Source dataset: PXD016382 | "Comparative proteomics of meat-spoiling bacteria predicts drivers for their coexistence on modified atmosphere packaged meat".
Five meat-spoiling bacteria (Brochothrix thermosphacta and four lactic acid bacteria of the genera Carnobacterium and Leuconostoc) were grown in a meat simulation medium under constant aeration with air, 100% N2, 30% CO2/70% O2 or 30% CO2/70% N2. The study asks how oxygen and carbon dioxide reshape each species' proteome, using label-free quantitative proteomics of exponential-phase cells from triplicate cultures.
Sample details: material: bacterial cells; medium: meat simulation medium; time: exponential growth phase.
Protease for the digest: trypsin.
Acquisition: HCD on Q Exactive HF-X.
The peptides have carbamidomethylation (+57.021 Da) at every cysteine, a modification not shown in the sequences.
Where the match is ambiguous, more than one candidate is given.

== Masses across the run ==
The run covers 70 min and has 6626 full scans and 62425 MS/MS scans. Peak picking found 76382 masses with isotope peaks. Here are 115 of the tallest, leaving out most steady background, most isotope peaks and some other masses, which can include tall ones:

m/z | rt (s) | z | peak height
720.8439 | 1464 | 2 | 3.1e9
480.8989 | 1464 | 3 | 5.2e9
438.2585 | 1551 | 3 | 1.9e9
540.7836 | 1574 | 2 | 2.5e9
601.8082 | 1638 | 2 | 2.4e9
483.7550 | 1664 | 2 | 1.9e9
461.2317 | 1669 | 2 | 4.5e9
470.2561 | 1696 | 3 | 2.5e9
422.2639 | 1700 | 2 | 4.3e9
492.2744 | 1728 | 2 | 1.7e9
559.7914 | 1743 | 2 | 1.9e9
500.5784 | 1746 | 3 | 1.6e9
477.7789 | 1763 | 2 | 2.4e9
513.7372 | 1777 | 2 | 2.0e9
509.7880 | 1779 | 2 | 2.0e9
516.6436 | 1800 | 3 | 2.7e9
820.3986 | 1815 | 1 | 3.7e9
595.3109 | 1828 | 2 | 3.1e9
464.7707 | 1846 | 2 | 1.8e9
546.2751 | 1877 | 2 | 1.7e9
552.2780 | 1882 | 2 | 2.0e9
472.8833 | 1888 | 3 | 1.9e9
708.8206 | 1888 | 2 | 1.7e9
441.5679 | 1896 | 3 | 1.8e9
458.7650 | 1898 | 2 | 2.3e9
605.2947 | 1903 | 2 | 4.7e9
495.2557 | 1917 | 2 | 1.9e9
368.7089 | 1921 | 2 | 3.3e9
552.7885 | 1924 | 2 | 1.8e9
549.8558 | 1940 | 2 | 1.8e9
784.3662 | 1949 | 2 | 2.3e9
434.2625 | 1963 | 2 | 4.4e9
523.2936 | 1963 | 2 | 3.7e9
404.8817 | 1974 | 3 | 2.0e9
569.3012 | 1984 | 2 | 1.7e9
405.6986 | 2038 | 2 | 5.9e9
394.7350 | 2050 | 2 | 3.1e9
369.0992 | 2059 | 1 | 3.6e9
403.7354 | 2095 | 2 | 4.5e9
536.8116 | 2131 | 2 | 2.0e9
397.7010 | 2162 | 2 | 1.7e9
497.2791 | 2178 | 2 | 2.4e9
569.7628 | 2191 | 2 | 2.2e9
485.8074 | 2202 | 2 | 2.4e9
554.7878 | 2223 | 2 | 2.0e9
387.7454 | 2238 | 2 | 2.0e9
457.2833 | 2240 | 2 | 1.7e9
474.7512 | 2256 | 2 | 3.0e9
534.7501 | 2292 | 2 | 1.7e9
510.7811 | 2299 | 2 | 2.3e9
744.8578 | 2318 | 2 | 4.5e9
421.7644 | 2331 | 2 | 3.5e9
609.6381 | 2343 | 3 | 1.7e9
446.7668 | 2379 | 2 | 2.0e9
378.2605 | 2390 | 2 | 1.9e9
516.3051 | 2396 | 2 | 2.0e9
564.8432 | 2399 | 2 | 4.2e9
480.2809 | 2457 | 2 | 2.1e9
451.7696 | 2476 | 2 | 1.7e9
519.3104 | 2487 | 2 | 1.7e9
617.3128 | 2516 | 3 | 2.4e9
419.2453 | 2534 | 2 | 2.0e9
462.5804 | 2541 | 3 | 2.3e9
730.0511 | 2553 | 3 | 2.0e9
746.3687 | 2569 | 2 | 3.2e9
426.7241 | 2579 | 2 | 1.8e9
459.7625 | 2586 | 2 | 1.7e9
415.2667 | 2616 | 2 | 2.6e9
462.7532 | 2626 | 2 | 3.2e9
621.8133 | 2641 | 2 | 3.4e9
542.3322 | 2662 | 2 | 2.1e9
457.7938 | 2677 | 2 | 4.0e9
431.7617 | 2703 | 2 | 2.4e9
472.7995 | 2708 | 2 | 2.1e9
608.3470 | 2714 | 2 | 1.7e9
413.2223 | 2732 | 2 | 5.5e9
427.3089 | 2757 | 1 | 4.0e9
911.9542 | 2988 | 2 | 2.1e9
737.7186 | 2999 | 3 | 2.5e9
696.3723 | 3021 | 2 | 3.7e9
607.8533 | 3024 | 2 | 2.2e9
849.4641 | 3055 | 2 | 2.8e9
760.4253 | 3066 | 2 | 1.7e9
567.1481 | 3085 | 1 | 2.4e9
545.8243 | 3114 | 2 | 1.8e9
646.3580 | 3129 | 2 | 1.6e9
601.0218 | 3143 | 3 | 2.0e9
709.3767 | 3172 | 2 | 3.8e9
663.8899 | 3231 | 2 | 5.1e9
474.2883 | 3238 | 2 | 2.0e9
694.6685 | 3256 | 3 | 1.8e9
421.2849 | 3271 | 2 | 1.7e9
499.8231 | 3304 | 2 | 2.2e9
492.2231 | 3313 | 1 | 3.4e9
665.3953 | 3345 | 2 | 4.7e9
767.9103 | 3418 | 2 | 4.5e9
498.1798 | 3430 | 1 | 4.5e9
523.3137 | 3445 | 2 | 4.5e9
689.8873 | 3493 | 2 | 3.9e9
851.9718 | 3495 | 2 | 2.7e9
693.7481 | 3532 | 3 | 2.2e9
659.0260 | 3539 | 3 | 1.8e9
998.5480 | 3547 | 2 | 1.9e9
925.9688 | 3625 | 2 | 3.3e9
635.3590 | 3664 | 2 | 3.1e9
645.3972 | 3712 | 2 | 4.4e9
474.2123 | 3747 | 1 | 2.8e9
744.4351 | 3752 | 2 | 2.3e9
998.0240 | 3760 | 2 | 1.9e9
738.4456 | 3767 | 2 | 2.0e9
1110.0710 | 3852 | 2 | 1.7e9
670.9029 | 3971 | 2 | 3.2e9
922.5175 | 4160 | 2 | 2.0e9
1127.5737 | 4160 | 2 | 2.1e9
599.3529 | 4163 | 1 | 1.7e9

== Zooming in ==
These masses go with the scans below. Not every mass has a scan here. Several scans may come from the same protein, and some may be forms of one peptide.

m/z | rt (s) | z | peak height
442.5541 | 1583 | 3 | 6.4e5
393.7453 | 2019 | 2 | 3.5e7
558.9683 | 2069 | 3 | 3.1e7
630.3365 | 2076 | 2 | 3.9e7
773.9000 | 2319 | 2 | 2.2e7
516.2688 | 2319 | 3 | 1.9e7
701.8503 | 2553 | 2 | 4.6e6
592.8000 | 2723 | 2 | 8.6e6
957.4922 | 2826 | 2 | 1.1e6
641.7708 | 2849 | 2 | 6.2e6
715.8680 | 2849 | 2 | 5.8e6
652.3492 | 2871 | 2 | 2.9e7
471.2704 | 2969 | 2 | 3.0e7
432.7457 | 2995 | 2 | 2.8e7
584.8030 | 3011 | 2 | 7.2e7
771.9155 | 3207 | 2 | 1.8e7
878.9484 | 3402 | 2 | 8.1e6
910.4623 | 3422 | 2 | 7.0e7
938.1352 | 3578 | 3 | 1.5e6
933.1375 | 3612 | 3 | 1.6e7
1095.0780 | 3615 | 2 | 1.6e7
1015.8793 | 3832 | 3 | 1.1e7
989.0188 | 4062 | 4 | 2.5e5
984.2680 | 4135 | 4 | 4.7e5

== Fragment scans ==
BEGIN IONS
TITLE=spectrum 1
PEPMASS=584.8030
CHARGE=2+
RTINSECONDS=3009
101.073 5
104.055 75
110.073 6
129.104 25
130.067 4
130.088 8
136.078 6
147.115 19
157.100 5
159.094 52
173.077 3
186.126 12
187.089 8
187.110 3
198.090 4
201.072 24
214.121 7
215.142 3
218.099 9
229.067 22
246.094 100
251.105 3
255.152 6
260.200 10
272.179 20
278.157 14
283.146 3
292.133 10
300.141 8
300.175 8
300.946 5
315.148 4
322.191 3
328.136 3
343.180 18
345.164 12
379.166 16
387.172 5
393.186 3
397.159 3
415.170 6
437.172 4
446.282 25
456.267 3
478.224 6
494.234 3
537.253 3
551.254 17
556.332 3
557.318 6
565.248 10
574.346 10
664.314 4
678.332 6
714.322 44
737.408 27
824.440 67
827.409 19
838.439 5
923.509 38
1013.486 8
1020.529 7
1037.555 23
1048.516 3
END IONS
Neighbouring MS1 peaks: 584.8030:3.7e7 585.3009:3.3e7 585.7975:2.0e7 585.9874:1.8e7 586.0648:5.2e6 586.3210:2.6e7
Best hit: MNVSYQWLK, confident, 99%
From: Phenylalanine--tRNA ligase beta subunit (pheT, A0AAW9K3W0)
Annotation: [(101.073, "Q immonium"), (104.055, "M immonium"), (129.104, "y1-H2O"), (130.088, "y1-NH3"), (136.078, "Y immonium"), (147.115, "y1"), (159.094, "W immonium"), (186.126, "int NV-CO"), (187.110, "int VS"), (214.121, "int NV"), (218.099, "a2"), (229.067, "b2-NH3"), (246.094, "b2"), (251.105, "int SY"), (260.200, "y2"), (272.179, "int WL-CO"), (292.133, "int YQ"), (300.175, "int WL"), (315.148, "int QW"), (328.136, "b3-NH3"), (345.164, "b3"), (379.166, "int SYQ"), (415.170, "b4-NH3"), (446.282, "y3"), (556.332, "y4-H2O"), (557.318, "y4-NH3"), (565.248, "int SYQW"), (574.346, "y4"), (737.408, "y5"), (824.440, "y6"), (923.509, "y7"), (1020.529, "y8-NH3"), (1037.555, "y8")]

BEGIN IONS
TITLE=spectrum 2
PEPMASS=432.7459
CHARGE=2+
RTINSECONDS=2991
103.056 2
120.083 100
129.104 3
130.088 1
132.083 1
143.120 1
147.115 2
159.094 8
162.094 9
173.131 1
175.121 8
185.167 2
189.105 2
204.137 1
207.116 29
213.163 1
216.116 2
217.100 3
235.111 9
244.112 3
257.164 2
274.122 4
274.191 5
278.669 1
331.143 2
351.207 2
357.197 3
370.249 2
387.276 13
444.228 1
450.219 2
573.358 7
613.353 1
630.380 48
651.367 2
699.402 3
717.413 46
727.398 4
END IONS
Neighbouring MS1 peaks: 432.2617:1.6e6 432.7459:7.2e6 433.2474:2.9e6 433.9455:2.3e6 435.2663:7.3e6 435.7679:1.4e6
Best hit: FSGWLVR, confident, 99%
From: tRNA uridine(34) hydroxylase (trhO, A0AAW9K540)
Annotation: [(120.083, "F immonium"), (159.094, "W immonium"), (175.121, "y1"), (185.167, "int LV-CO"), (207.116, "a2"), (213.163, "int LV"), (216.116, "int GW-CO"), (217.100, "b2-H2O"), (235.111, "b2"), (244.112, "int GW"), (257.164, "y2-NH3"), (274.122, "b3-H2O"), (274.191, "y2"), (278.669, "y4-NH3²⁺"), (331.143, "int SGW"), (357.197, "int GWL"), (370.249, "y3-NH3"), (387.276, "y3"), (444.228, "int SGWL"), (573.358, "y4"), (613.353, "y5-NH3"), (630.380, "y5"), (699.402, "y6-H2O"), (717.413, "y6")]

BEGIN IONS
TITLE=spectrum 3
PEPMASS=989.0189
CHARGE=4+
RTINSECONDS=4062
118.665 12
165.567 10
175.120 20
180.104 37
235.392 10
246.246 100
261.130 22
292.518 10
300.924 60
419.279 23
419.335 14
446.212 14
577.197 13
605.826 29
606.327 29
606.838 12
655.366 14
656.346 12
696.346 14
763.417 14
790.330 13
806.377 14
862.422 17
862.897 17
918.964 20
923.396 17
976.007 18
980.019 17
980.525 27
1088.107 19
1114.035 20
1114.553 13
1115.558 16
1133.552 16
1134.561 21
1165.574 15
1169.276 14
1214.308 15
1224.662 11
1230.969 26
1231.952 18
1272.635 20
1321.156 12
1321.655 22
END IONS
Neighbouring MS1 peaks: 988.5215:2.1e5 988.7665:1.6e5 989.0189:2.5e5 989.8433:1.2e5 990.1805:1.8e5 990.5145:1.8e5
Best hit: LM[Oxidation]NAGIRPINNVVDVTNYILLEYGQPLHAFDYDR at M+3, leaning, 75%; or LM[Oxidation]NAGIRPINNVVDVTN[Deamidated]YILLEYGQPLHAFDYDR at M+2, doubtful, 15%
The extra dalton could be deamidation or an isotope peak.
From: Phenylalanine--tRNA ligase beta subunit (pheT, A0AAW9K3W0)
Annotation, taking the likeliest candidate: [(175.120, "y1"), (261.130, "b2"), (446.212, "b4"), (605.826, "b11²⁺"), (606.327, "b11²⁺+i"), (655.366, "b12²⁺"), (862.422, "y14²⁺"), (918.964, "y15²⁺"), (923.396, "y7"), (1114.035, "y18²⁺"), (1115.558, "y9-H2O"), (1133.552, "y9"), (1134.561, "y9+i"), (1321.156, "y22²⁺"), (1321.655, "y22²⁺+i")]

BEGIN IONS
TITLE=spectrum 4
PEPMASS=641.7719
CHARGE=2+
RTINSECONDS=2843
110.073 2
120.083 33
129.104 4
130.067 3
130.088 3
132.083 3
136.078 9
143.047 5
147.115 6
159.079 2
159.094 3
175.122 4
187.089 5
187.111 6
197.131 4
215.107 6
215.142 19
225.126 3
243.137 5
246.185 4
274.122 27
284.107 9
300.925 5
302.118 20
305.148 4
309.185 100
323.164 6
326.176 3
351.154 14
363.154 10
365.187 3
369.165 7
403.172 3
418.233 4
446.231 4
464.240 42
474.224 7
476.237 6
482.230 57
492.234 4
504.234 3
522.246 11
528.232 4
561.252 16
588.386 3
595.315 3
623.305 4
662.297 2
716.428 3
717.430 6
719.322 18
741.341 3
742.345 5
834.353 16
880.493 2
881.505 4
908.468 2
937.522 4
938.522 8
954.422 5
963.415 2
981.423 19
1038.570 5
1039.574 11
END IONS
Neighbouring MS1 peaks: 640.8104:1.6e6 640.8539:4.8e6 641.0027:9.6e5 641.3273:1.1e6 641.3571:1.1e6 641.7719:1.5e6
Best hit: DWFDGTPCER, confident, 99%
From: tRNA uridine(34) hydroxylase (trhO, A0AAW9K540)
Annotation: [(120.083, "F immonium"), (159.094, "W immonium"), (175.122, "y1"), (274.122, "a2"), (284.107, "b2-H2O"), (302.118, "b2"), (561.252, "y4"), (662.297, "y5"), (719.322, "y6"), (834.353, "y7"), (963.415, "y8-H2O"), (981.423, "y8")]

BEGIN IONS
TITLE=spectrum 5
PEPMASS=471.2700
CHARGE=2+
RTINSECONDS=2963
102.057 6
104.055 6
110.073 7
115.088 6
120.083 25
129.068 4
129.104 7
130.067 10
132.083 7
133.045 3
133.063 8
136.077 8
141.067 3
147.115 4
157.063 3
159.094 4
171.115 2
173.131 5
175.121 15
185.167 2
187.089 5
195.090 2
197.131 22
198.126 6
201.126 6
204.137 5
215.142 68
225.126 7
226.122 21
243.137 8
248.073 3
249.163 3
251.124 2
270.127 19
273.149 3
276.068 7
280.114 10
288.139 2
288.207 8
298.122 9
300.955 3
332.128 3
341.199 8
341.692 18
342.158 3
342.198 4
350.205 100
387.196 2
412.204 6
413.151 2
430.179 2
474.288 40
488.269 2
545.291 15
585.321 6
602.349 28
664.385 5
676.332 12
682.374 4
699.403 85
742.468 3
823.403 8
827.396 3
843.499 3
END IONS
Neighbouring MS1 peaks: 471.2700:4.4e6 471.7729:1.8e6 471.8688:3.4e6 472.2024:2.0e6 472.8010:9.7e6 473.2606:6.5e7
Best hit: ELPQWIR, confident, 99%
From: tRNA uridine(34) hydroxylase (trhO, A0AAW9K540)
Annotation: [(102.057, "a1"), (159.094, "W immonium"), (175.121, "y1"), (198.126, "int PQ-CO"), (215.142, "a2"), (225.126, "b2-H2O"), (226.122, "int PQ"), (243.137, "b2"), (288.207, "y2"), (341.692, "y5-NH3²⁺"), (350.205, "y5²⁺"), (412.204, "int PQW"), (474.288, "y3"), (585.321, "y4-NH3"), (602.349, "y4"), (682.374, "y5-NH3"), (699.403, "y5")]
Another precursor seems to contribute: EWDCFMGFHGK (3+), giving y1 147.115, y2 204.137, y3 341.199, y4 488.269, y5 545.291, y6 676.332, y7 823.403

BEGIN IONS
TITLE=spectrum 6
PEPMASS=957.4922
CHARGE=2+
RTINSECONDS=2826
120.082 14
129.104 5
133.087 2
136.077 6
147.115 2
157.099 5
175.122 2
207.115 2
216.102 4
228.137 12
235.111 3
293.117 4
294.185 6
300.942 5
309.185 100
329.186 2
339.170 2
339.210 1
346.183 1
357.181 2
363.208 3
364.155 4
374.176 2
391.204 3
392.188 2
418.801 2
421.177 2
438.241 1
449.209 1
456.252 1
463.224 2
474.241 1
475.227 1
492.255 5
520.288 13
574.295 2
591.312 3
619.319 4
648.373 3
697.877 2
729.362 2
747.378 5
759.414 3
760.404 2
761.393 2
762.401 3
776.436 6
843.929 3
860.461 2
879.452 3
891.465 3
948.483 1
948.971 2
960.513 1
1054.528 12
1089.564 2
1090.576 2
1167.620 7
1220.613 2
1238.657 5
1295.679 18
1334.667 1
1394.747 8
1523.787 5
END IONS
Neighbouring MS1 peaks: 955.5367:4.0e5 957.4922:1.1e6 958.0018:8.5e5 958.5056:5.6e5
Best hit: GVAYEVGAIYDQKPEFK, fairly confident, 90%
From: Phenylalanine--tRNA ligase beta subunit (pheT, A0AAW9K3W0)
Annotation: [(120.082, "F immonium"), (129.104, "a2"), (136.077, "Y immonium"), (147.115, "y1"), (157.099, "b2"), (207.115, "int AY-CO"), (228.137, "b3"), (235.111, "int AY"), (293.117, "int YE"), (294.185, "y2"), (357.181, "int EVGA"), (363.208, "a4"), (364.155, "int AYE"), (374.176, "int PEF"), (391.204, "b4"), (392.188, "int YEV"), (449.209, "int YEVG"), (463.224, "int VAYE"), (520.288, "y4"), (619.319, "b6"), (648.373, "y5"), (697.877, "y12²⁺"), (729.362, "b8-H2O"), (747.378, "b8"), (759.414, "y6-NH3"), (762.401, "y13²⁺"), (776.436, "y6"), (843.929, "y14²⁺"), (860.461, "b9"), (879.452, "y15²⁺"), (891.465, "y7"), (948.483, "precursor-H2O²⁺"), (1054.528, "y8"), (1167.620, "y9"), (1238.657, "y10"), (1295.679, "y11"), (1394.747, "y12"), (1523.787, "y13")]

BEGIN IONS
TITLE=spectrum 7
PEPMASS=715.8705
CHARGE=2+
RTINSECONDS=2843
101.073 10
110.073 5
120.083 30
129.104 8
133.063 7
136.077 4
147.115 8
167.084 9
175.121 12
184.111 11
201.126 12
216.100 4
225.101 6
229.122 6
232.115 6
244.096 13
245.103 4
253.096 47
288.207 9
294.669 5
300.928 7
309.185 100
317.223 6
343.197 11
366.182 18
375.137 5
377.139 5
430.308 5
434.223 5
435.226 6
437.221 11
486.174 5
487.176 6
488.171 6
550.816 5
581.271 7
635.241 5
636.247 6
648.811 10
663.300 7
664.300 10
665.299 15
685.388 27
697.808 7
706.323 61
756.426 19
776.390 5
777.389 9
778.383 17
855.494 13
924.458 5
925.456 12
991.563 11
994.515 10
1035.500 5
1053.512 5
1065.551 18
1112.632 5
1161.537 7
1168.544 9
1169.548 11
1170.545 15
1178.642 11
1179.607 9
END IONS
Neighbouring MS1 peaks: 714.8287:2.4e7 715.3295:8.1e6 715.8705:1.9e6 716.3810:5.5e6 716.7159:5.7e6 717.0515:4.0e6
Best hit: DHLAFCQEIGLK, confident, 99%
From: tRNA uridine(34) hydroxylase (trhO, A0AAW9K540)
Annotation: [(101.073, "Q immonium"), (110.073, "H immonium"), (120.083, "F immonium"), (129.104, "y1-H2O"), (147.115, "y1"), (225.101, "a2"), (253.096, "b2"), (317.223, "y3"), (366.182, "b3"), (430.308, "y4"), (437.221, "b4"), (994.515, "y8"), (1065.551, "y9"), (1178.642, "y10")]
Another precursor seems to contribute: DILGDHANQAGSLVAPHYLR (3+), giving y1 175.121, b2 229.122, y2 288.207, y5 685.388, y6 756.426, y7 855.494, b10 1035.500, y10 1112.632

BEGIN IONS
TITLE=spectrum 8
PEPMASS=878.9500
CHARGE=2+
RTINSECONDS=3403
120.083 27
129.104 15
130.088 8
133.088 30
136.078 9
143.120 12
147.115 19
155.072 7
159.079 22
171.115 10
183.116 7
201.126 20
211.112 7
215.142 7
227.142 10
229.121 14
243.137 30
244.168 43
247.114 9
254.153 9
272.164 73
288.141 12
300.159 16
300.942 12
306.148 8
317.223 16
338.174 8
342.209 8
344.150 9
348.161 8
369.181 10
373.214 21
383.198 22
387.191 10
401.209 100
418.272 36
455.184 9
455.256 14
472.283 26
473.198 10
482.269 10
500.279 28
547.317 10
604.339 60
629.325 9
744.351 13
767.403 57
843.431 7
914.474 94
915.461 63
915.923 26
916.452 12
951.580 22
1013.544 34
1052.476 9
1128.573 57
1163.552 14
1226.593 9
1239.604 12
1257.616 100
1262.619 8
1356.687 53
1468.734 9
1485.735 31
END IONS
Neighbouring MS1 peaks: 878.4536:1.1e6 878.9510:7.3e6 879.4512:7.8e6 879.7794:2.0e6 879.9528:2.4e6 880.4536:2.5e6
Best hit: TGIEVEDVFYGETGLK, confident, 99%
From: Phenylalanine--tRNA ligase beta subunit (pheT, A0AAW9K3W0)
Annotation: [(120.083, "F immonium"), (129.104, "y1-H2O"), (130.088, "y1-NH3"), (136.078, "Y immonium"), (143.120, "int GI-CO"), (147.115, "y1"), (159.079, "b2"), (171.115, "int GI"), (201.126, "int EV-CO"), (211.112, "int EV-H2O"), (215.142, "int IE-CO"), (229.121, "int EV"), (243.137, "int IE"), (244.168, "a3"), (254.153, "b3-H2O"), (272.164, "b3"), (300.159, "int GIE"), (317.223, "y3"), (342.209, "int IEV"), (344.150, "int VED"), (373.214, "a4"), (383.198, "b4-H2O"), (401.209, "b4"), (418.272, "y4"), (472.283, "a5"), (473.198, "int EVED"), (482.269, "b5-H2O"), (500.279, "b5"), (547.317, "y5"), (604.339, "y6"), (629.325, "b6"), (744.351, "b7"), (767.403, "y7"), (914.474, "y8"), (1013.544, "y9"), (1128.573, "y10"), (1239.604, "y11-H2O"), (1257.616, "y11"), (1356.687, "y12"), (1485.735, "y13")]

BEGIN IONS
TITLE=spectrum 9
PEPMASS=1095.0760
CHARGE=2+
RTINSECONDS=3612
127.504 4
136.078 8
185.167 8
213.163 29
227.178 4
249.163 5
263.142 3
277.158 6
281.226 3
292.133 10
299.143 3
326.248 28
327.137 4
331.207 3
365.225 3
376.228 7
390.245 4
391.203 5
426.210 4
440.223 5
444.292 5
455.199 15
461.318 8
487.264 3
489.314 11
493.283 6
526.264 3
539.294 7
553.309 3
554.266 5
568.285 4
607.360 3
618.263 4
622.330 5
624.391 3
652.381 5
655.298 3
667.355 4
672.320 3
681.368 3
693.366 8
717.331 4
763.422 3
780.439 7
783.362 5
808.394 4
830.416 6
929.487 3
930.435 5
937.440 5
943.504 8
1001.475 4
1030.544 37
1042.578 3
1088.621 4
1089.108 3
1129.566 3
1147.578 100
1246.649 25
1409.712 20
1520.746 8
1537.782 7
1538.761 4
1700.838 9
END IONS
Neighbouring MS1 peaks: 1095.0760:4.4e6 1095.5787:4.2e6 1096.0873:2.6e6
Best hit: VLLYYQYVPIEDAEQFAK, confident, 99%
From: tRNA uridine(34) hydroxylase (trhO, A0AAW9K540)
Annotation: [(136.078, "Y immonium"), (185.167, "a2"), (213.163, "b2"), (227.178, "int LL"), (249.163, "int LY-CO"), (263.142, "int YV"), (277.158, "int LY"), (292.133, "int YQ"), (299.143, "int YY-CO"), (326.248, "b3"), (327.137, "int YY"), (365.225, "y3"), (390.245, "int LLY"), (391.203, "int QYV"), (440.223, "int LYY"), (455.199, "int YYQ"), (461.318, "a4"), (489.314, "b4"), (493.283, "y4"), (553.309, "int LLYY"), (554.266, "int YQYV"), (568.285, "int LYYQ"), (618.263, "int YYQY"), (622.330, "y5"), (652.381, "b5"), (655.298, "int PIEDAE"), (693.366, "y6"), (780.439, "b6"), (808.394, "y7"), (937.440, "y8"), (943.504, "b7"), (1042.578, "b8"), (1129.566, "y10-H2O"), (1147.578, "y10"), (1246.649, "y11"), (1409.712, "y12"), (1520.746, "y13-NH3"), (1537.782, "y13"), (1700.838, "y14")]

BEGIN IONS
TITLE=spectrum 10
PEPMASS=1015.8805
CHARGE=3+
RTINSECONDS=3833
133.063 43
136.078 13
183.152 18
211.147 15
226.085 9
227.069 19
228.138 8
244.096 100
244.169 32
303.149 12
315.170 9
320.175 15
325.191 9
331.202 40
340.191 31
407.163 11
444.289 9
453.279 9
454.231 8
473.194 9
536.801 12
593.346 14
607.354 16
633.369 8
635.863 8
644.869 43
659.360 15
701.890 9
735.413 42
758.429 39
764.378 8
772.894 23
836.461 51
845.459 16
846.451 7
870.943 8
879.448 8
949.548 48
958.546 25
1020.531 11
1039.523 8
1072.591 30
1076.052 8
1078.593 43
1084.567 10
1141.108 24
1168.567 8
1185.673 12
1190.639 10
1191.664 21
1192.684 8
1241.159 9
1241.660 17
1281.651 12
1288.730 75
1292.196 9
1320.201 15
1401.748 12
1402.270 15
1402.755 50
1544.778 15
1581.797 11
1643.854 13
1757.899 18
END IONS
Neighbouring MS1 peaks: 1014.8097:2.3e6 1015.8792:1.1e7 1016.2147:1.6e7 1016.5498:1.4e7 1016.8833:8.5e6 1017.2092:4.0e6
Best hit: YRPELVSLNLEDDVNPLELTGAYLSPK, confident, 99%
From: tRNA uridine(34) hydroxylase (trhO, A0AAW9K540)
Annotation: [(136.078, "Y immonium"), (183.152, "int PL-CO"), (211.147, "int PL"), (228.138, "int LN"), (244.169, "y2"), (303.149, "b2-NH3"), (315.170, "int SLN"), (320.175, "b2"), (325.191, "int NPL"), (331.202, "y3"), (340.191, "int PEL"), (444.289, "y4"), (453.279, "int PLEL"), (473.194, "int LEDD"), (536.801, "b9²⁺"), (593.346, "b10²⁺"), (607.354, "y5"), (635.863, "y12-H2O²⁺"), (644.869, "y12²⁺"), (659.360, "b5"), (701.890, "y13²⁺"), (735.413, "y7"), (758.429, "b6"), (764.378, "b13-NH3²⁺"), (772.894, "b13²⁺"), (836.461, "y8"), (845.459, "b7"), (870.943, "b15-NH3²⁺"), (879.448, "b15²⁺"), (949.548, "y9"), (958.546, "b8"), (1072.591, "b9"), (1078.593, "y10"), (1185.673, "b10"), (1241.660, "y23-H2O²⁺"), (1288.730, "y12"), (1544.778, "b13"), (1643.854, "b14"), (1757.899, "b15")]

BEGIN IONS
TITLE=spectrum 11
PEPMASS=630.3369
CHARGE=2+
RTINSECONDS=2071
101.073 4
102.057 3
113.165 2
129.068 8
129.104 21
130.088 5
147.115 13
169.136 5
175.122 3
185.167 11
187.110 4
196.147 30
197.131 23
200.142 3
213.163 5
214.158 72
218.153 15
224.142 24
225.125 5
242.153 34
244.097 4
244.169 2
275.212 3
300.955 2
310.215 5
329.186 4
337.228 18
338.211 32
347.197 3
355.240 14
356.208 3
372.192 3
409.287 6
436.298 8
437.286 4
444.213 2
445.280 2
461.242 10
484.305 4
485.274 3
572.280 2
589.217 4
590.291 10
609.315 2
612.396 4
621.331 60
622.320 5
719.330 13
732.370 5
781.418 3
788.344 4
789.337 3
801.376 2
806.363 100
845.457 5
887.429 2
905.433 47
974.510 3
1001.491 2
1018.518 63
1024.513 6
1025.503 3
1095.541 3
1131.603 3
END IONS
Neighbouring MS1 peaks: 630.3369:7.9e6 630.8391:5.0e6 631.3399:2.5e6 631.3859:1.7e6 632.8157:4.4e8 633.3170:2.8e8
Best hit: QILVSEENEAK, confident, 99%
From: tRNA uridine(34) hydroxylase (trhO, A0AAW9K540)
Annotation: [(101.073, "a1"), (102.057, "E immonium"), (129.104, "y1-H2O"), (130.088, "y1-NH3"), (147.115, "y1"), (185.167, "int LV-CO"), (187.110, "int VS"), (200.142, "y2-H2O"), (213.163, "int LV"), (214.158, "a2"), (218.153, "y2"), (224.142, "b2-H2O"), (225.125, "b2-NH3"), (242.153, "b2"), (244.097, "int EN"), (329.186, "y3-H2O"), (337.228, "b3-H2O"), (338.211, "b3-NH3"), (347.197, "y3"), (355.240, "b3"), (436.298, "b4-H2O"), (437.286, "b4-NH3"), (444.213, "y4-NH3"), (461.242, "y4"), (572.280, "y5-H2O"), (590.291, "y5"), (621.331, "precursor-H2O²⁺"), (719.330, "y6"), (781.418, "b7-H2O"), (789.337, "y7-NH3"), (806.363, "y7"), (887.429, "y8-H2O"), (905.433, "y8"), (1001.491, "y9-NH3"), (1018.518, "y9"), (1024.513, "b9-H2O"), (1095.541, "b10-H2O"), (1131.603, "y10")]

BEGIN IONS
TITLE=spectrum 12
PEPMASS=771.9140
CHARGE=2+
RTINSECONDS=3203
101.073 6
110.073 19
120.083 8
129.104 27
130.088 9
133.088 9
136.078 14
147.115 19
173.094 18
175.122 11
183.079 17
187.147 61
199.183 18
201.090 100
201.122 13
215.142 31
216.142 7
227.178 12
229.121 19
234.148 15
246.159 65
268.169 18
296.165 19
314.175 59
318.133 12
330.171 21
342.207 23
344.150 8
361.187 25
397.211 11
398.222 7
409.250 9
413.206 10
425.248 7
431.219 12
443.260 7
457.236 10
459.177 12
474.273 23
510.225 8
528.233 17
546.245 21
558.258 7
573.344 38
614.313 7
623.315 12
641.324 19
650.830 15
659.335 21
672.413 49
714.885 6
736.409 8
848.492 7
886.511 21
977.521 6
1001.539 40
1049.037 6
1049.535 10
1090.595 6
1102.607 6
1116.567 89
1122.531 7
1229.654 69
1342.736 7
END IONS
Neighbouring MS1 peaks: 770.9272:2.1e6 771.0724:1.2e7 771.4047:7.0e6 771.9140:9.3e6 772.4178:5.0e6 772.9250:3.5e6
Best hit: EAILDDDVVVIDAR, confident, 99%
From: tRNA uridine(34) hydroxylase (trhO, A0AAW9K540)
Annotation: [(173.094, "a2"), (175.122, "y1"), (183.079, "b2-H2O"), (199.183, "int IL-CO"), (201.090, "b2"), (227.178, "int IL"), (229.121, "int LD"), (246.159, "y2"), (296.165, "b3-H2O"), (314.175, "b3"), (342.207, "int ILD"), (344.150, "int LDD"), (361.187, "y3"), (409.250, "b4-H2O"), (457.236, "int ILDD"), (459.177, "int LDDD"), (474.273, "y4"), (573.344, "y5"), (672.413, "y6"), (886.511, "y8"), (1001.539, "y9"), (1116.567, "y10"), (1229.654, "y11"), (1342.736, "y12")]

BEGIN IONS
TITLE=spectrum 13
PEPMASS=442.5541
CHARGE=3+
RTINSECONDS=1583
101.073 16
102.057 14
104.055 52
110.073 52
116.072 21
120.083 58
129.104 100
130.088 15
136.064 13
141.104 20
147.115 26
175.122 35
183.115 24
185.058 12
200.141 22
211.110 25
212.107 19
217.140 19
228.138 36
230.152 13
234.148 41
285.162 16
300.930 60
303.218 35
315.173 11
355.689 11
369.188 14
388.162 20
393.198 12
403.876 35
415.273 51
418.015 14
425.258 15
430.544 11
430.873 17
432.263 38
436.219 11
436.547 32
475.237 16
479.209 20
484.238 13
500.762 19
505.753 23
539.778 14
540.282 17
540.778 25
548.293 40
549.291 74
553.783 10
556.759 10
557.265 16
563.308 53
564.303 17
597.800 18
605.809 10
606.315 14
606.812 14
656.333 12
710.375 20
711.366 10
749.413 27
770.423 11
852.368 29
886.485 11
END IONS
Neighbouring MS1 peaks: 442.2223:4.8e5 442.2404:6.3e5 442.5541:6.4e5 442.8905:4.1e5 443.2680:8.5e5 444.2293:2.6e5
Best hit: DNKEQFMEKR at M+1, leaning, 70%; or DN[Deamidated]KEQFMEKR, doubtful, 25%
The extra dalton could be deamidation or an isotope peak.
From: tRNA uridine(34) hydroxylase (trhO, A0AAW9K540)
Annotation, taking the likeliest candidate: [(101.073, "Q immonium"), (102.057, "E immonium"), (104.055, "M immonium"), (120.083, "F immonium"), (175.122, "y1"), (303.218, "y2"), (355.689, "y5²⁺"), (403.876, "y9³⁺"), (432.263, "y3"), (436.219, "precursor-H2O³⁺"), (436.547, "precursor-NH3³⁺"), (475.237, "y7-H2O²⁺"), (484.238, "y7²⁺"), (539.778, "y8-NH3²⁺"), (540.282, "y8-NH3²⁺+i"), (548.293, "y8²⁺"), (563.308, "y4"), (710.375, "y5")]

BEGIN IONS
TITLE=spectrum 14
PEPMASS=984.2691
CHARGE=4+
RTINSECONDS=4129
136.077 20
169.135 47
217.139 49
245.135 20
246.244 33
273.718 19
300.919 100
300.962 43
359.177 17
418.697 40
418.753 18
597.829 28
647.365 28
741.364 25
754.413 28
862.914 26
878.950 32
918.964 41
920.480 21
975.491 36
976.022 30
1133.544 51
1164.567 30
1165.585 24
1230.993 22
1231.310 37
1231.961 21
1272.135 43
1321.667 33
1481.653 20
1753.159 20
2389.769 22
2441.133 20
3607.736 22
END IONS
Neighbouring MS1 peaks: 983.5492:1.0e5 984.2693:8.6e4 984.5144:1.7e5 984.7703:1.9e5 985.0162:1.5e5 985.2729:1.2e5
Best hit: LMNAGIRPINNVVDVTNYILLEYGQPLHAFDYDR, fairly confident, 90%
From: Phenylalanine--tRNA ligase beta subunit (pheT, A0AAW9K3W0)
Annotation: [(136.077, "Y immonium"), (217.139, "a2"), (245.135, "b2"), (359.177, "b3"), (597.829, "b11²⁺"), (647.365, "b12²⁺"), (741.364, "y12²⁺"), (754.413, "b14²⁺"), (918.964, "y15²⁺"), (975.491, "y16²⁺"), (1133.544, "y9"), (1164.567, "y19²⁺")]

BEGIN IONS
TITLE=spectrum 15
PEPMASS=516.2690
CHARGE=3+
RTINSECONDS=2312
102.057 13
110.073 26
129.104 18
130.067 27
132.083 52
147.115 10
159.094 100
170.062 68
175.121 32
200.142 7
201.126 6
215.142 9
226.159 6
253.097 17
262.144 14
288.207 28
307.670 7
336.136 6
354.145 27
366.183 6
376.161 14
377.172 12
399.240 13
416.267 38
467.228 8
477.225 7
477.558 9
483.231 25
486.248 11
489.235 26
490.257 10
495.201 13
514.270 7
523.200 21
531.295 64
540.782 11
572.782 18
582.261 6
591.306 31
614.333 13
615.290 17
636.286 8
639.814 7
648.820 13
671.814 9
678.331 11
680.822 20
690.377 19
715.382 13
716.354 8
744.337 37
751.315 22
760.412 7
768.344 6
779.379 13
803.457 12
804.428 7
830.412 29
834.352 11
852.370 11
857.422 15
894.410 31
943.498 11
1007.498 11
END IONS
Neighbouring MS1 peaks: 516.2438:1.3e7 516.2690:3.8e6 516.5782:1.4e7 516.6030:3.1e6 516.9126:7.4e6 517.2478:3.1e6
Best hit: RGNTGEELVTLDDK, confident, 99%
From: Phenylalanine--tRNA ligase beta subunit (pheT, A0AAW9K3W0)
Annotation: [(102.057, "E immonium"), (129.104, "y1-H2O"), (147.115, "y1"), (262.144, "y2"), (377.172, "y3"), (486.248, "b5"), (490.257, "y4"), (591.306, "y5"), (615.290, "b6"), (690.377, "y6"), (744.337, "b7"), (803.457, "y7"), (857.422, "b8")]
Another precursor seems to contribute: WTDHIDTM[Oxidation]DQLR (3+), giving y1 175.121, y2 288.207, y3 416.267, y4 531.295, y5 678.331, b6 768.344, y6 779.379, y7 894.410, y8 1007.498

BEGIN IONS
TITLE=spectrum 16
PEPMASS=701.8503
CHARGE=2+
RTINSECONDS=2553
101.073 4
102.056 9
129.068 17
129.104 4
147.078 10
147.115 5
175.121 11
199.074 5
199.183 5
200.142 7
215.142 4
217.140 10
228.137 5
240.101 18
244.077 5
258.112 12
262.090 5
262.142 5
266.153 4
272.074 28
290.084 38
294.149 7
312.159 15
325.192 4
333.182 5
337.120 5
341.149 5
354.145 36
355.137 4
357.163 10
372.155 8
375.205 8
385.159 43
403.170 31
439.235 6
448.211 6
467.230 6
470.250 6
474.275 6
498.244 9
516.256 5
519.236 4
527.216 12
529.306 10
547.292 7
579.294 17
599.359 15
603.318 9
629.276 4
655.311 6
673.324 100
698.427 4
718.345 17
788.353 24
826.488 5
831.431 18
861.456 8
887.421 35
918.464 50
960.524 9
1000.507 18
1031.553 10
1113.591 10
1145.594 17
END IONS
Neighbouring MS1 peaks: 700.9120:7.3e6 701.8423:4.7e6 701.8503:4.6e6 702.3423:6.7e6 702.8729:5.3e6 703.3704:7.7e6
Best hit: EQNLSLDEVAER, fairly confident, 90%
From: tRNA uridine(34) hydroxylase (trhO, A0AAW9K540)
Annotation: [(101.073, "Q immonium"), (102.056, "a1"), (175.121, "y1"), (240.101, "b2-H2O"), (258.112, "b2"), (354.145, "b3-H2O"), (372.155, "b3"), (375.205, "y3"), (467.230, "b4-H2O"), (474.275, "y4"), (603.318, "y5"), (718.345, "y6"), (831.431, "y7"), (918.464, "y8"), (1031.553, "y9"), (1145.594, "y10")]
Another precursor seems to contribute: ECLIVDPGADADK (2+), giving y1 147.115, y2 262.142, b2 290.084, y3 333.182, b3 403.170, y4 448.211, b4 516.256, y7 673.324, y8 788.353, y9 887.421, y10 1000.507, y11 1113.591

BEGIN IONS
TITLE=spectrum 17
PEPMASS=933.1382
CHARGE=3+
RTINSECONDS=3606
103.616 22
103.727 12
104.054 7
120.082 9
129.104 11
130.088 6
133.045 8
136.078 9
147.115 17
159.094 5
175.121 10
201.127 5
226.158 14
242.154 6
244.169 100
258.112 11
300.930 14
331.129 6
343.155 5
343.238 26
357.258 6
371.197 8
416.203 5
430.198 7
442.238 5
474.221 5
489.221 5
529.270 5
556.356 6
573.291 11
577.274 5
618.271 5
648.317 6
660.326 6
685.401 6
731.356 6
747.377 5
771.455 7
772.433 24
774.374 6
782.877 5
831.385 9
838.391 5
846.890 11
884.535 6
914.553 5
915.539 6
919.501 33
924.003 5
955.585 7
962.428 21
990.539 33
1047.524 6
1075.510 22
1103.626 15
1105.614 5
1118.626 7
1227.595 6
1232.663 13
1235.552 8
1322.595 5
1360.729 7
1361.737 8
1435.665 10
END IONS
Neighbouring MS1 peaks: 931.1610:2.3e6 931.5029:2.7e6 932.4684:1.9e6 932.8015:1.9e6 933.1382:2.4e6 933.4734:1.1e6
Best hit: MRGEVSNGMICSLQELAFSENVVPK at M+2, confident, 99%
From: Phenylalanine--tRNA ligase beta subunit (pheT, A0AAW9K3W0)
Annotation: [(104.054, "M immonium"), (120.082, "F immonium"), (129.104, "y1-H2O"), (130.088, "y1-NH3"), (133.045, "C(cam) immonium"), (147.115, "y1"), (201.127, "int SL"), (226.158, "y2-H2O"), (242.154, "int LQ"), (244.169, "y2"), (258.112, "int QE"), (331.129, "int SEN"), (343.238, "y3"), (371.197, "int LQE"), (416.203, "b8²⁺"), (430.198, "int EVSN"), (442.238, "int QELA"), (474.221, "b4"), (489.221, "int CSLQ"), (556.356, "y5"), (573.291, "b5"), (618.271, "b11²⁺"), (660.326, "b6"), (685.401, "y6"), (772.433, "y7"), (774.374, "b7"), (831.385, "b8"), (838.391, "b15-NH3²⁺"), (846.890, "b15²⁺"), (919.501, "y8"), (962.428, "b9"), (990.539, "y9"), (1047.524, "a10"), (1075.510, "b10"), (1103.626, "y10"), (1232.663, "y11"), (1235.552, "b11"), (1322.595, "b12"), (1360.729, "y12"), (1361.737, "y12+i"), (1435.665, "b13")]

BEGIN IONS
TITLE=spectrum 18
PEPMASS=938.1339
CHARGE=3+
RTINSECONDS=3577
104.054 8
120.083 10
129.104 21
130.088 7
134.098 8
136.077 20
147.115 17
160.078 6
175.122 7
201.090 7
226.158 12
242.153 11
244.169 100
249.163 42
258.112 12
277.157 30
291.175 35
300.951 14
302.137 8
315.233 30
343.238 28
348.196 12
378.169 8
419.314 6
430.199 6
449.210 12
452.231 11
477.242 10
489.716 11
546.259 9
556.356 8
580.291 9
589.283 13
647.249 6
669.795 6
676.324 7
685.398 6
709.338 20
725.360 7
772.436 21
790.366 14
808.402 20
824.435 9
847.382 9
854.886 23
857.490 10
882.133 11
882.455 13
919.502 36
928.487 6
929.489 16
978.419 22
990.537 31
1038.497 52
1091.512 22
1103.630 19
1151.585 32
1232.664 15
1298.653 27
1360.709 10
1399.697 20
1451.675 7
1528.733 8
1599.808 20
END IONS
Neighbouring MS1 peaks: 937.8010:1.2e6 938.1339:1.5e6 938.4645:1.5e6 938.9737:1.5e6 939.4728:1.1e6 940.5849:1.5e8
Best hit: M[Oxidation]RGEVSNGMICSLQELAFSENVVPK at M+1, confident, 99%
From: Phenylalanine--tRNA ligase beta subunit (pheT, A0AAW9K3W0)
Annotation: [(104.054, "M immonium"), (120.083, "F immonium"), (129.104, "y1-H2O"), (130.088, "y1-NH3"), (147.115, "y1"), (226.158, "y2-H2O"), (244.169, "y2"), (343.238, "y3"), (430.199, "int EVSN"), (489.716, "b9²⁺"), (546.259, "b10²⁺"), (556.356, "y5"), (589.283, "b5"), (669.795, "b12²⁺"), (676.324, "b6"), (685.398, "y6"), (772.436, "y7"), (790.366, "b7"), (847.382, "b8"), (854.886, "b15²⁺"), (919.502, "y8"), (978.419, "b9"), (990.537, "y9"), (1091.512, "b10"), (1103.630, "y10"), (1232.664, "y11"), (1451.675, "b13")]

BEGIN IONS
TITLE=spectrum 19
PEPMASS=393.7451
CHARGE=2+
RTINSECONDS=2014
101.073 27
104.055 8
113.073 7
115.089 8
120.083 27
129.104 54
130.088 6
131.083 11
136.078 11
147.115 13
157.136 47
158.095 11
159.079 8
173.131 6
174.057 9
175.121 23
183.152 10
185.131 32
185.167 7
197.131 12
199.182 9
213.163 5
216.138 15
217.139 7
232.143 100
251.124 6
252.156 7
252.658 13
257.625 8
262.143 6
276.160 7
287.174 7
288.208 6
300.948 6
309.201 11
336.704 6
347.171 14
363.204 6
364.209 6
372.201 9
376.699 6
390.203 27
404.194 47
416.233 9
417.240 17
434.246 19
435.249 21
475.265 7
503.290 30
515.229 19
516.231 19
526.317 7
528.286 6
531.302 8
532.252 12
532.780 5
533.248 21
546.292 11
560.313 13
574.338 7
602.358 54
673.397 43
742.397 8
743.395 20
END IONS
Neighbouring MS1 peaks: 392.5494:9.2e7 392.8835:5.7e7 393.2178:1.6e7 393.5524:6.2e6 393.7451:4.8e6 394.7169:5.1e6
Best hit: LAVINEK, confident, 99%
From: tRNA uridine(34) hydroxylase (trhO, A0AAW9K540)
Annotation: [(129.104, "y1-H2O"), (130.088, "y1-NH3"), (147.115, "y1"), (157.136, "a2"), (185.131, "b2"), (276.160, "y2"), (390.203, "y3"), (503.290, "y4"), (602.358, "y5"), (673.397, "y6")]

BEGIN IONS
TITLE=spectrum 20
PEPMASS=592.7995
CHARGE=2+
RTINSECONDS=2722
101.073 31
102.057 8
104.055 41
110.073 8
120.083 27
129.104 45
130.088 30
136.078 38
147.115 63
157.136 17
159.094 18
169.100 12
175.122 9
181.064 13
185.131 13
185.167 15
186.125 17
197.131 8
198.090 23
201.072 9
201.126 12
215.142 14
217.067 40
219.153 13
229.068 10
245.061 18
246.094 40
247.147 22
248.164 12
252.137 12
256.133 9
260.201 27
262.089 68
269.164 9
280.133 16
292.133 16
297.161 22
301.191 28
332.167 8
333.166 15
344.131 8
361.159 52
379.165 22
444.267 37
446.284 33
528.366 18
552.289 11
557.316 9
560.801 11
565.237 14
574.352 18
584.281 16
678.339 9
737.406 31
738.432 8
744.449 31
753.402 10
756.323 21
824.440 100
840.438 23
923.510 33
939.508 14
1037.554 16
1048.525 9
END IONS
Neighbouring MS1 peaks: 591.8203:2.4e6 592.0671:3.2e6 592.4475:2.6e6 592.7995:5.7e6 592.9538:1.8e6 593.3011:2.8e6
Compared with scan 1, this peptide measures about 15.99 Da heavier. Shared peaks include that scan's y1, y2, y3, y5, y6, y7 and y8. Moved by the same mass: scan 1's b2 to 262.089, b3 to 361.159.
Best hit: M[Oxidation]NVSYQWLK, confident, 99%
From: Phenylalanine--tRNA ligase beta subunit (pheT, A0AAW9K3W0)
Annotation: [(101.073, "Q immonium"), (104.055, "M immonium"), (129.104, "y1-H2O"), (130.088, "y1-NH3"), (136.078, "Y immonium"), (147.115, "y1"), (159.094, "W immonium"), (198.090, "b2-CH4SO"), (245.061, "b2-NH3"), (260.201, "y2"), (262.089, "b2"), (292.133, "int YQ"), (297.161, "b3-CH4SO"), (333.166, "a3"), (344.131, "b3-NH3"), (361.159, "b3"), (379.165, "int SYQ"), (446.284, "y3"), (557.316, "y4-NH3"), (560.801, "precursor-CH4SO²⁺"), (584.281, "precursor-NH3²⁺"), (737.406, "y5"), (824.440, "y6"), (923.510, "y7"), (1037.554, "y8")]

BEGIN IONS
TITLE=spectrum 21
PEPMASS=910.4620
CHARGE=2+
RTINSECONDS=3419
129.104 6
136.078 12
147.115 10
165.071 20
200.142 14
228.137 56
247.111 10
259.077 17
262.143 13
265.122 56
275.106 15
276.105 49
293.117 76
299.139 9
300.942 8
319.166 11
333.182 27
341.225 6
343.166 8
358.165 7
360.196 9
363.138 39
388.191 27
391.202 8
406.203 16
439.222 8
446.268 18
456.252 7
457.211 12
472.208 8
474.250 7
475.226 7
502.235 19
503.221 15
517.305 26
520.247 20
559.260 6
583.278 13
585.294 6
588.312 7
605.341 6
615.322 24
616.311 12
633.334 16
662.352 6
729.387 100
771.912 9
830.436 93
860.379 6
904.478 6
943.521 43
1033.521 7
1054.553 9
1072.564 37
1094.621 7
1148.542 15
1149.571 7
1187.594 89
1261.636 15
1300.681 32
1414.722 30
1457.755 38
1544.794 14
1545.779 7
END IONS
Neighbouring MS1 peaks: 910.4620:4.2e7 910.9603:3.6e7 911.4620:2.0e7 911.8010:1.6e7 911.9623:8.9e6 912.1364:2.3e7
Best hit: EYLNLDEITPDALADK, confident, 99%
From: Phenylalanine--tRNA ligase beta subunit (pheT, A0AAW9K3W0)
Annotation: [(129.104, "y1-H2O"), (136.078, "Y immonium"), (147.115, "y1"), (200.142, "int LN-CO"), (228.137, "int LN"), (262.143, "y2"), (265.122, "a2"), (275.106, "b2-H2O"), (293.117, "b2"), (333.182, "y3"), (341.225, "int LNL"), (343.166, "int NLD"), (358.165, "int LDE"), (388.191, "b3-H2O"), (391.202, "int YLN"), (406.203, "b3"), (446.268, "y4"), (456.252, "int LNLD"), (472.208, "int NLDE"), (502.235, "b4-H2O"), (503.221, "b4-NH3"), (517.305, "y5"), (520.247, "b4"), (583.278, "int PDALAD"), (585.294, "y11-H2O²⁺"), (605.341, "a5"), (615.322, "b5-H2O"), (616.311, "b5-NH3"), (633.334, "b5"), (729.387, "y7"), (830.436, "y8"), (860.379, "b7-NH3"), (943.521, "y9"), (1054.553, "y10-H2O"), (1072.564, "y10"), (1187.594, "y11"), (1300.681, "y12"), (1414.722, "y13")]

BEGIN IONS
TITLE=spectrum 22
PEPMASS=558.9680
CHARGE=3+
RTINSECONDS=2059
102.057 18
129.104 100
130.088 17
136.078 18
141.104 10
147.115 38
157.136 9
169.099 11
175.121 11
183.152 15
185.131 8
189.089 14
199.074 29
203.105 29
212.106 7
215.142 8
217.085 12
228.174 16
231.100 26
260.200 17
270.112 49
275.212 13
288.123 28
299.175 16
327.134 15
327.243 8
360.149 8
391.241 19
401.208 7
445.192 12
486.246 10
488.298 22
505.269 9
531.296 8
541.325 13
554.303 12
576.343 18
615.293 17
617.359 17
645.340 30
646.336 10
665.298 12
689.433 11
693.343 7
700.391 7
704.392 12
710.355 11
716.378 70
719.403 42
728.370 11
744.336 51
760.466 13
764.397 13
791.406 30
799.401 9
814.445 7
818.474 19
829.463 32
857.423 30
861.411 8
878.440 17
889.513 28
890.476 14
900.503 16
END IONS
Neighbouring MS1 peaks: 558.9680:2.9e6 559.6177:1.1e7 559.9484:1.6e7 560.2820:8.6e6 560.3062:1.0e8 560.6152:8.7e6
Relative to scan 15, the neutral mass is about 128.10 Da heavier. Shared peaks include scan 15's b5, b6, b7, b8 and y1. Shifted by that mass: that scan's y3 to 505.269 (y4 here), y5 to 719.403 (y6 here), y6 to 818.474 (y7 here).
Best hit: RGNTGEELVTLDDKK, confident, 99%
From: Phenylalanine--tRNA ligase beta subunit (pheT, A0AAW9K3W0)
Annotation: [(102.057, "E immonium"), (129.104, "y1-H2O"), (130.088, "y1-NH3"), (147.115, "y1"), (275.212, "y2"), (486.246, "b5"), (505.269, "y4"), (615.293, "b6"), (719.403, "y6"), (744.336, "b7"), (818.474, "y7"), (857.423, "b8")]
Another precursor seems to contribute: DTALANENIR (2+), giving y1 175.121, b2 217.085, b3 288.123, b4 401.208, y4 531.296, y5 645.340, y6 716.378, y7 829.463, y8 900.503

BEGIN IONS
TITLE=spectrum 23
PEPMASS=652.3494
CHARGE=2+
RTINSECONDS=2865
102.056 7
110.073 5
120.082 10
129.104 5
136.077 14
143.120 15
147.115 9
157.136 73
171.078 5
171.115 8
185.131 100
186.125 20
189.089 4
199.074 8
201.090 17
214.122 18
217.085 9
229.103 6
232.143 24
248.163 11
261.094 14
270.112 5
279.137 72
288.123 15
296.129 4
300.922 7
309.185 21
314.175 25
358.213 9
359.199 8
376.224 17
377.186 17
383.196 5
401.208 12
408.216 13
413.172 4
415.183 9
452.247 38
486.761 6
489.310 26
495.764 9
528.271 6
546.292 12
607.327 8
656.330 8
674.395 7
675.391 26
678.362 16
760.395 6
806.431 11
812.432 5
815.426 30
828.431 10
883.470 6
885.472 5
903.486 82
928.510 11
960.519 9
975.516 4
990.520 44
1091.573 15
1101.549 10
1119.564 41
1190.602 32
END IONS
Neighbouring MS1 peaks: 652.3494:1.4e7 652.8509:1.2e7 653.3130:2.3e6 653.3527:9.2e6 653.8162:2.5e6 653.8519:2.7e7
Best hit: IAESPMWLQTK, confident, 99%
From: Phenylalanine--tRNA ligase beta subunit (pheT, A0AAW9K3W0)
Annotation: [(102.056, "E immonium"), (129.104, "y1-H2O"), (147.115, "y1"), (157.136, "a2"), (185.131, "b2"), (189.089, "int ES-CO"), (199.074, "int ES-H2O"), (201.090, "int AE"), (217.085, "int ES"), (229.103, "int PM"), (248.163, "y2"), (270.112, "int AES-H2O"), (288.123, "int AES"), (314.175, "b3"), (358.213, "y3-H2O"), (359.199, "y3-NH3"), (376.224, "y3"), (383.196, "b4-H2O"), (401.208, "b4"), (415.183, "int PMW"), (452.247, "y7²⁺"), (486.761, "y8-H2O²⁺"), (489.310, "y4"), (495.764, "y8²⁺"), (528.271, "int PMWL"), (656.330, "int PMWLQ"), (675.391, "y5"), (806.431, "y6"), (885.472, "y7-H2O"), (903.486, "y7"), (990.520, "y8"), (1101.549, "y9-H2O"), (1119.564, "y9"), (1190.602, "y10")]
Another precursor seems to contribute: NVYIHAFLDGR (2+), giving b2 214.122, y2 232.143, b3 377.186, y5 607.327, y6 678.362, y7 815.426, y8 928.510, y9 1091.573

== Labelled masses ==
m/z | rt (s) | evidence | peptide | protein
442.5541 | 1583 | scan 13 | DNKEQFMEKR at M+1 (uncertain) | trhO
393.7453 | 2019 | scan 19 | LAVINEK | trhO
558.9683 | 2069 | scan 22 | RGNTGEELVTLDDKK | pheT
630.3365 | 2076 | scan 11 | QILVSEENEAK | trhO
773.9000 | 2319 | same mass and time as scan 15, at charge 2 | RGNTGEELVTLDDK | pheT
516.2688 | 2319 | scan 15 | RGNTGEELVTLDDK | pheT
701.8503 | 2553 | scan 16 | EQNLSLDEVAER | trhO
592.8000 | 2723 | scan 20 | M[Oxidation]NVSYQWLK | pheT
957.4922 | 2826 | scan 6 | GVAYEVGAIYDQKPEFK | pheT
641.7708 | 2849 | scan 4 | DWFDGTPCER | trhO
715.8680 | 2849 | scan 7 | DHLAFCQEIGLK | trhO
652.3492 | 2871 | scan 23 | IAESPMWLQTK | pheT
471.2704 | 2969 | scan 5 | ELPQWIR | trhO
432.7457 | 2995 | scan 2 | FSGWLVR | trhO
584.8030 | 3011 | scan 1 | MNVSYQWLK | pheT
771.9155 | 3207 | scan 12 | EAILDDDVVVIDAR | trhO
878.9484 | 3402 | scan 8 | TGIEVEDVFYGETGLK | pheT
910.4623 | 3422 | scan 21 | EYLNLDEITPDALADK | pheT
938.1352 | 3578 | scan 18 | M[Oxidation]RGEVSNGMICSLQELAFSENVVPK at M+1 | pheT
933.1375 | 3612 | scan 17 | MRGEVSNGMICSLQELAFSENVVPK at M+2 | pheT
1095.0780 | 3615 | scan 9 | VLLYYQYVPIEDAEQFAK | trhO
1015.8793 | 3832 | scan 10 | YRPELVSLNLEDDVNPLELTGAYLSPK | trhO
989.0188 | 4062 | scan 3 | LM[Oxidation]NAGIRPINNVVDVTNYILLEYGQPLHAFDYDR at M+3 (uncertain) | pheT
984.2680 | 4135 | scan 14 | LMNAGIRPINNVVDVTNYILLEYGQPLHAFDYDR | pheT

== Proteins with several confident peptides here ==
- Scans 1, 3, 6, 8, 14, 15, 17, 18, 20, 21, 22 and 23: 9 peptides of Phenylalanine--tRNA ligase beta subunit (pheT, A0AAW9K3W0). These scans cover residues 1-25, 29-44, 111-135, 181-197, 236-280 and 290-304 of its 805 residues.
- Scans 2, 4, 5, 7, 9, 10, 11, 12, 13, 16 and 19: 11 peptides of tRNA uridine(34) hydroxylase (trhO, A0AAW9K540). These scans cover residues 7-36, 92-118, 122-135, 158-174, 188-194, 247-256, 268-278 and 298-316 of its 321 residues.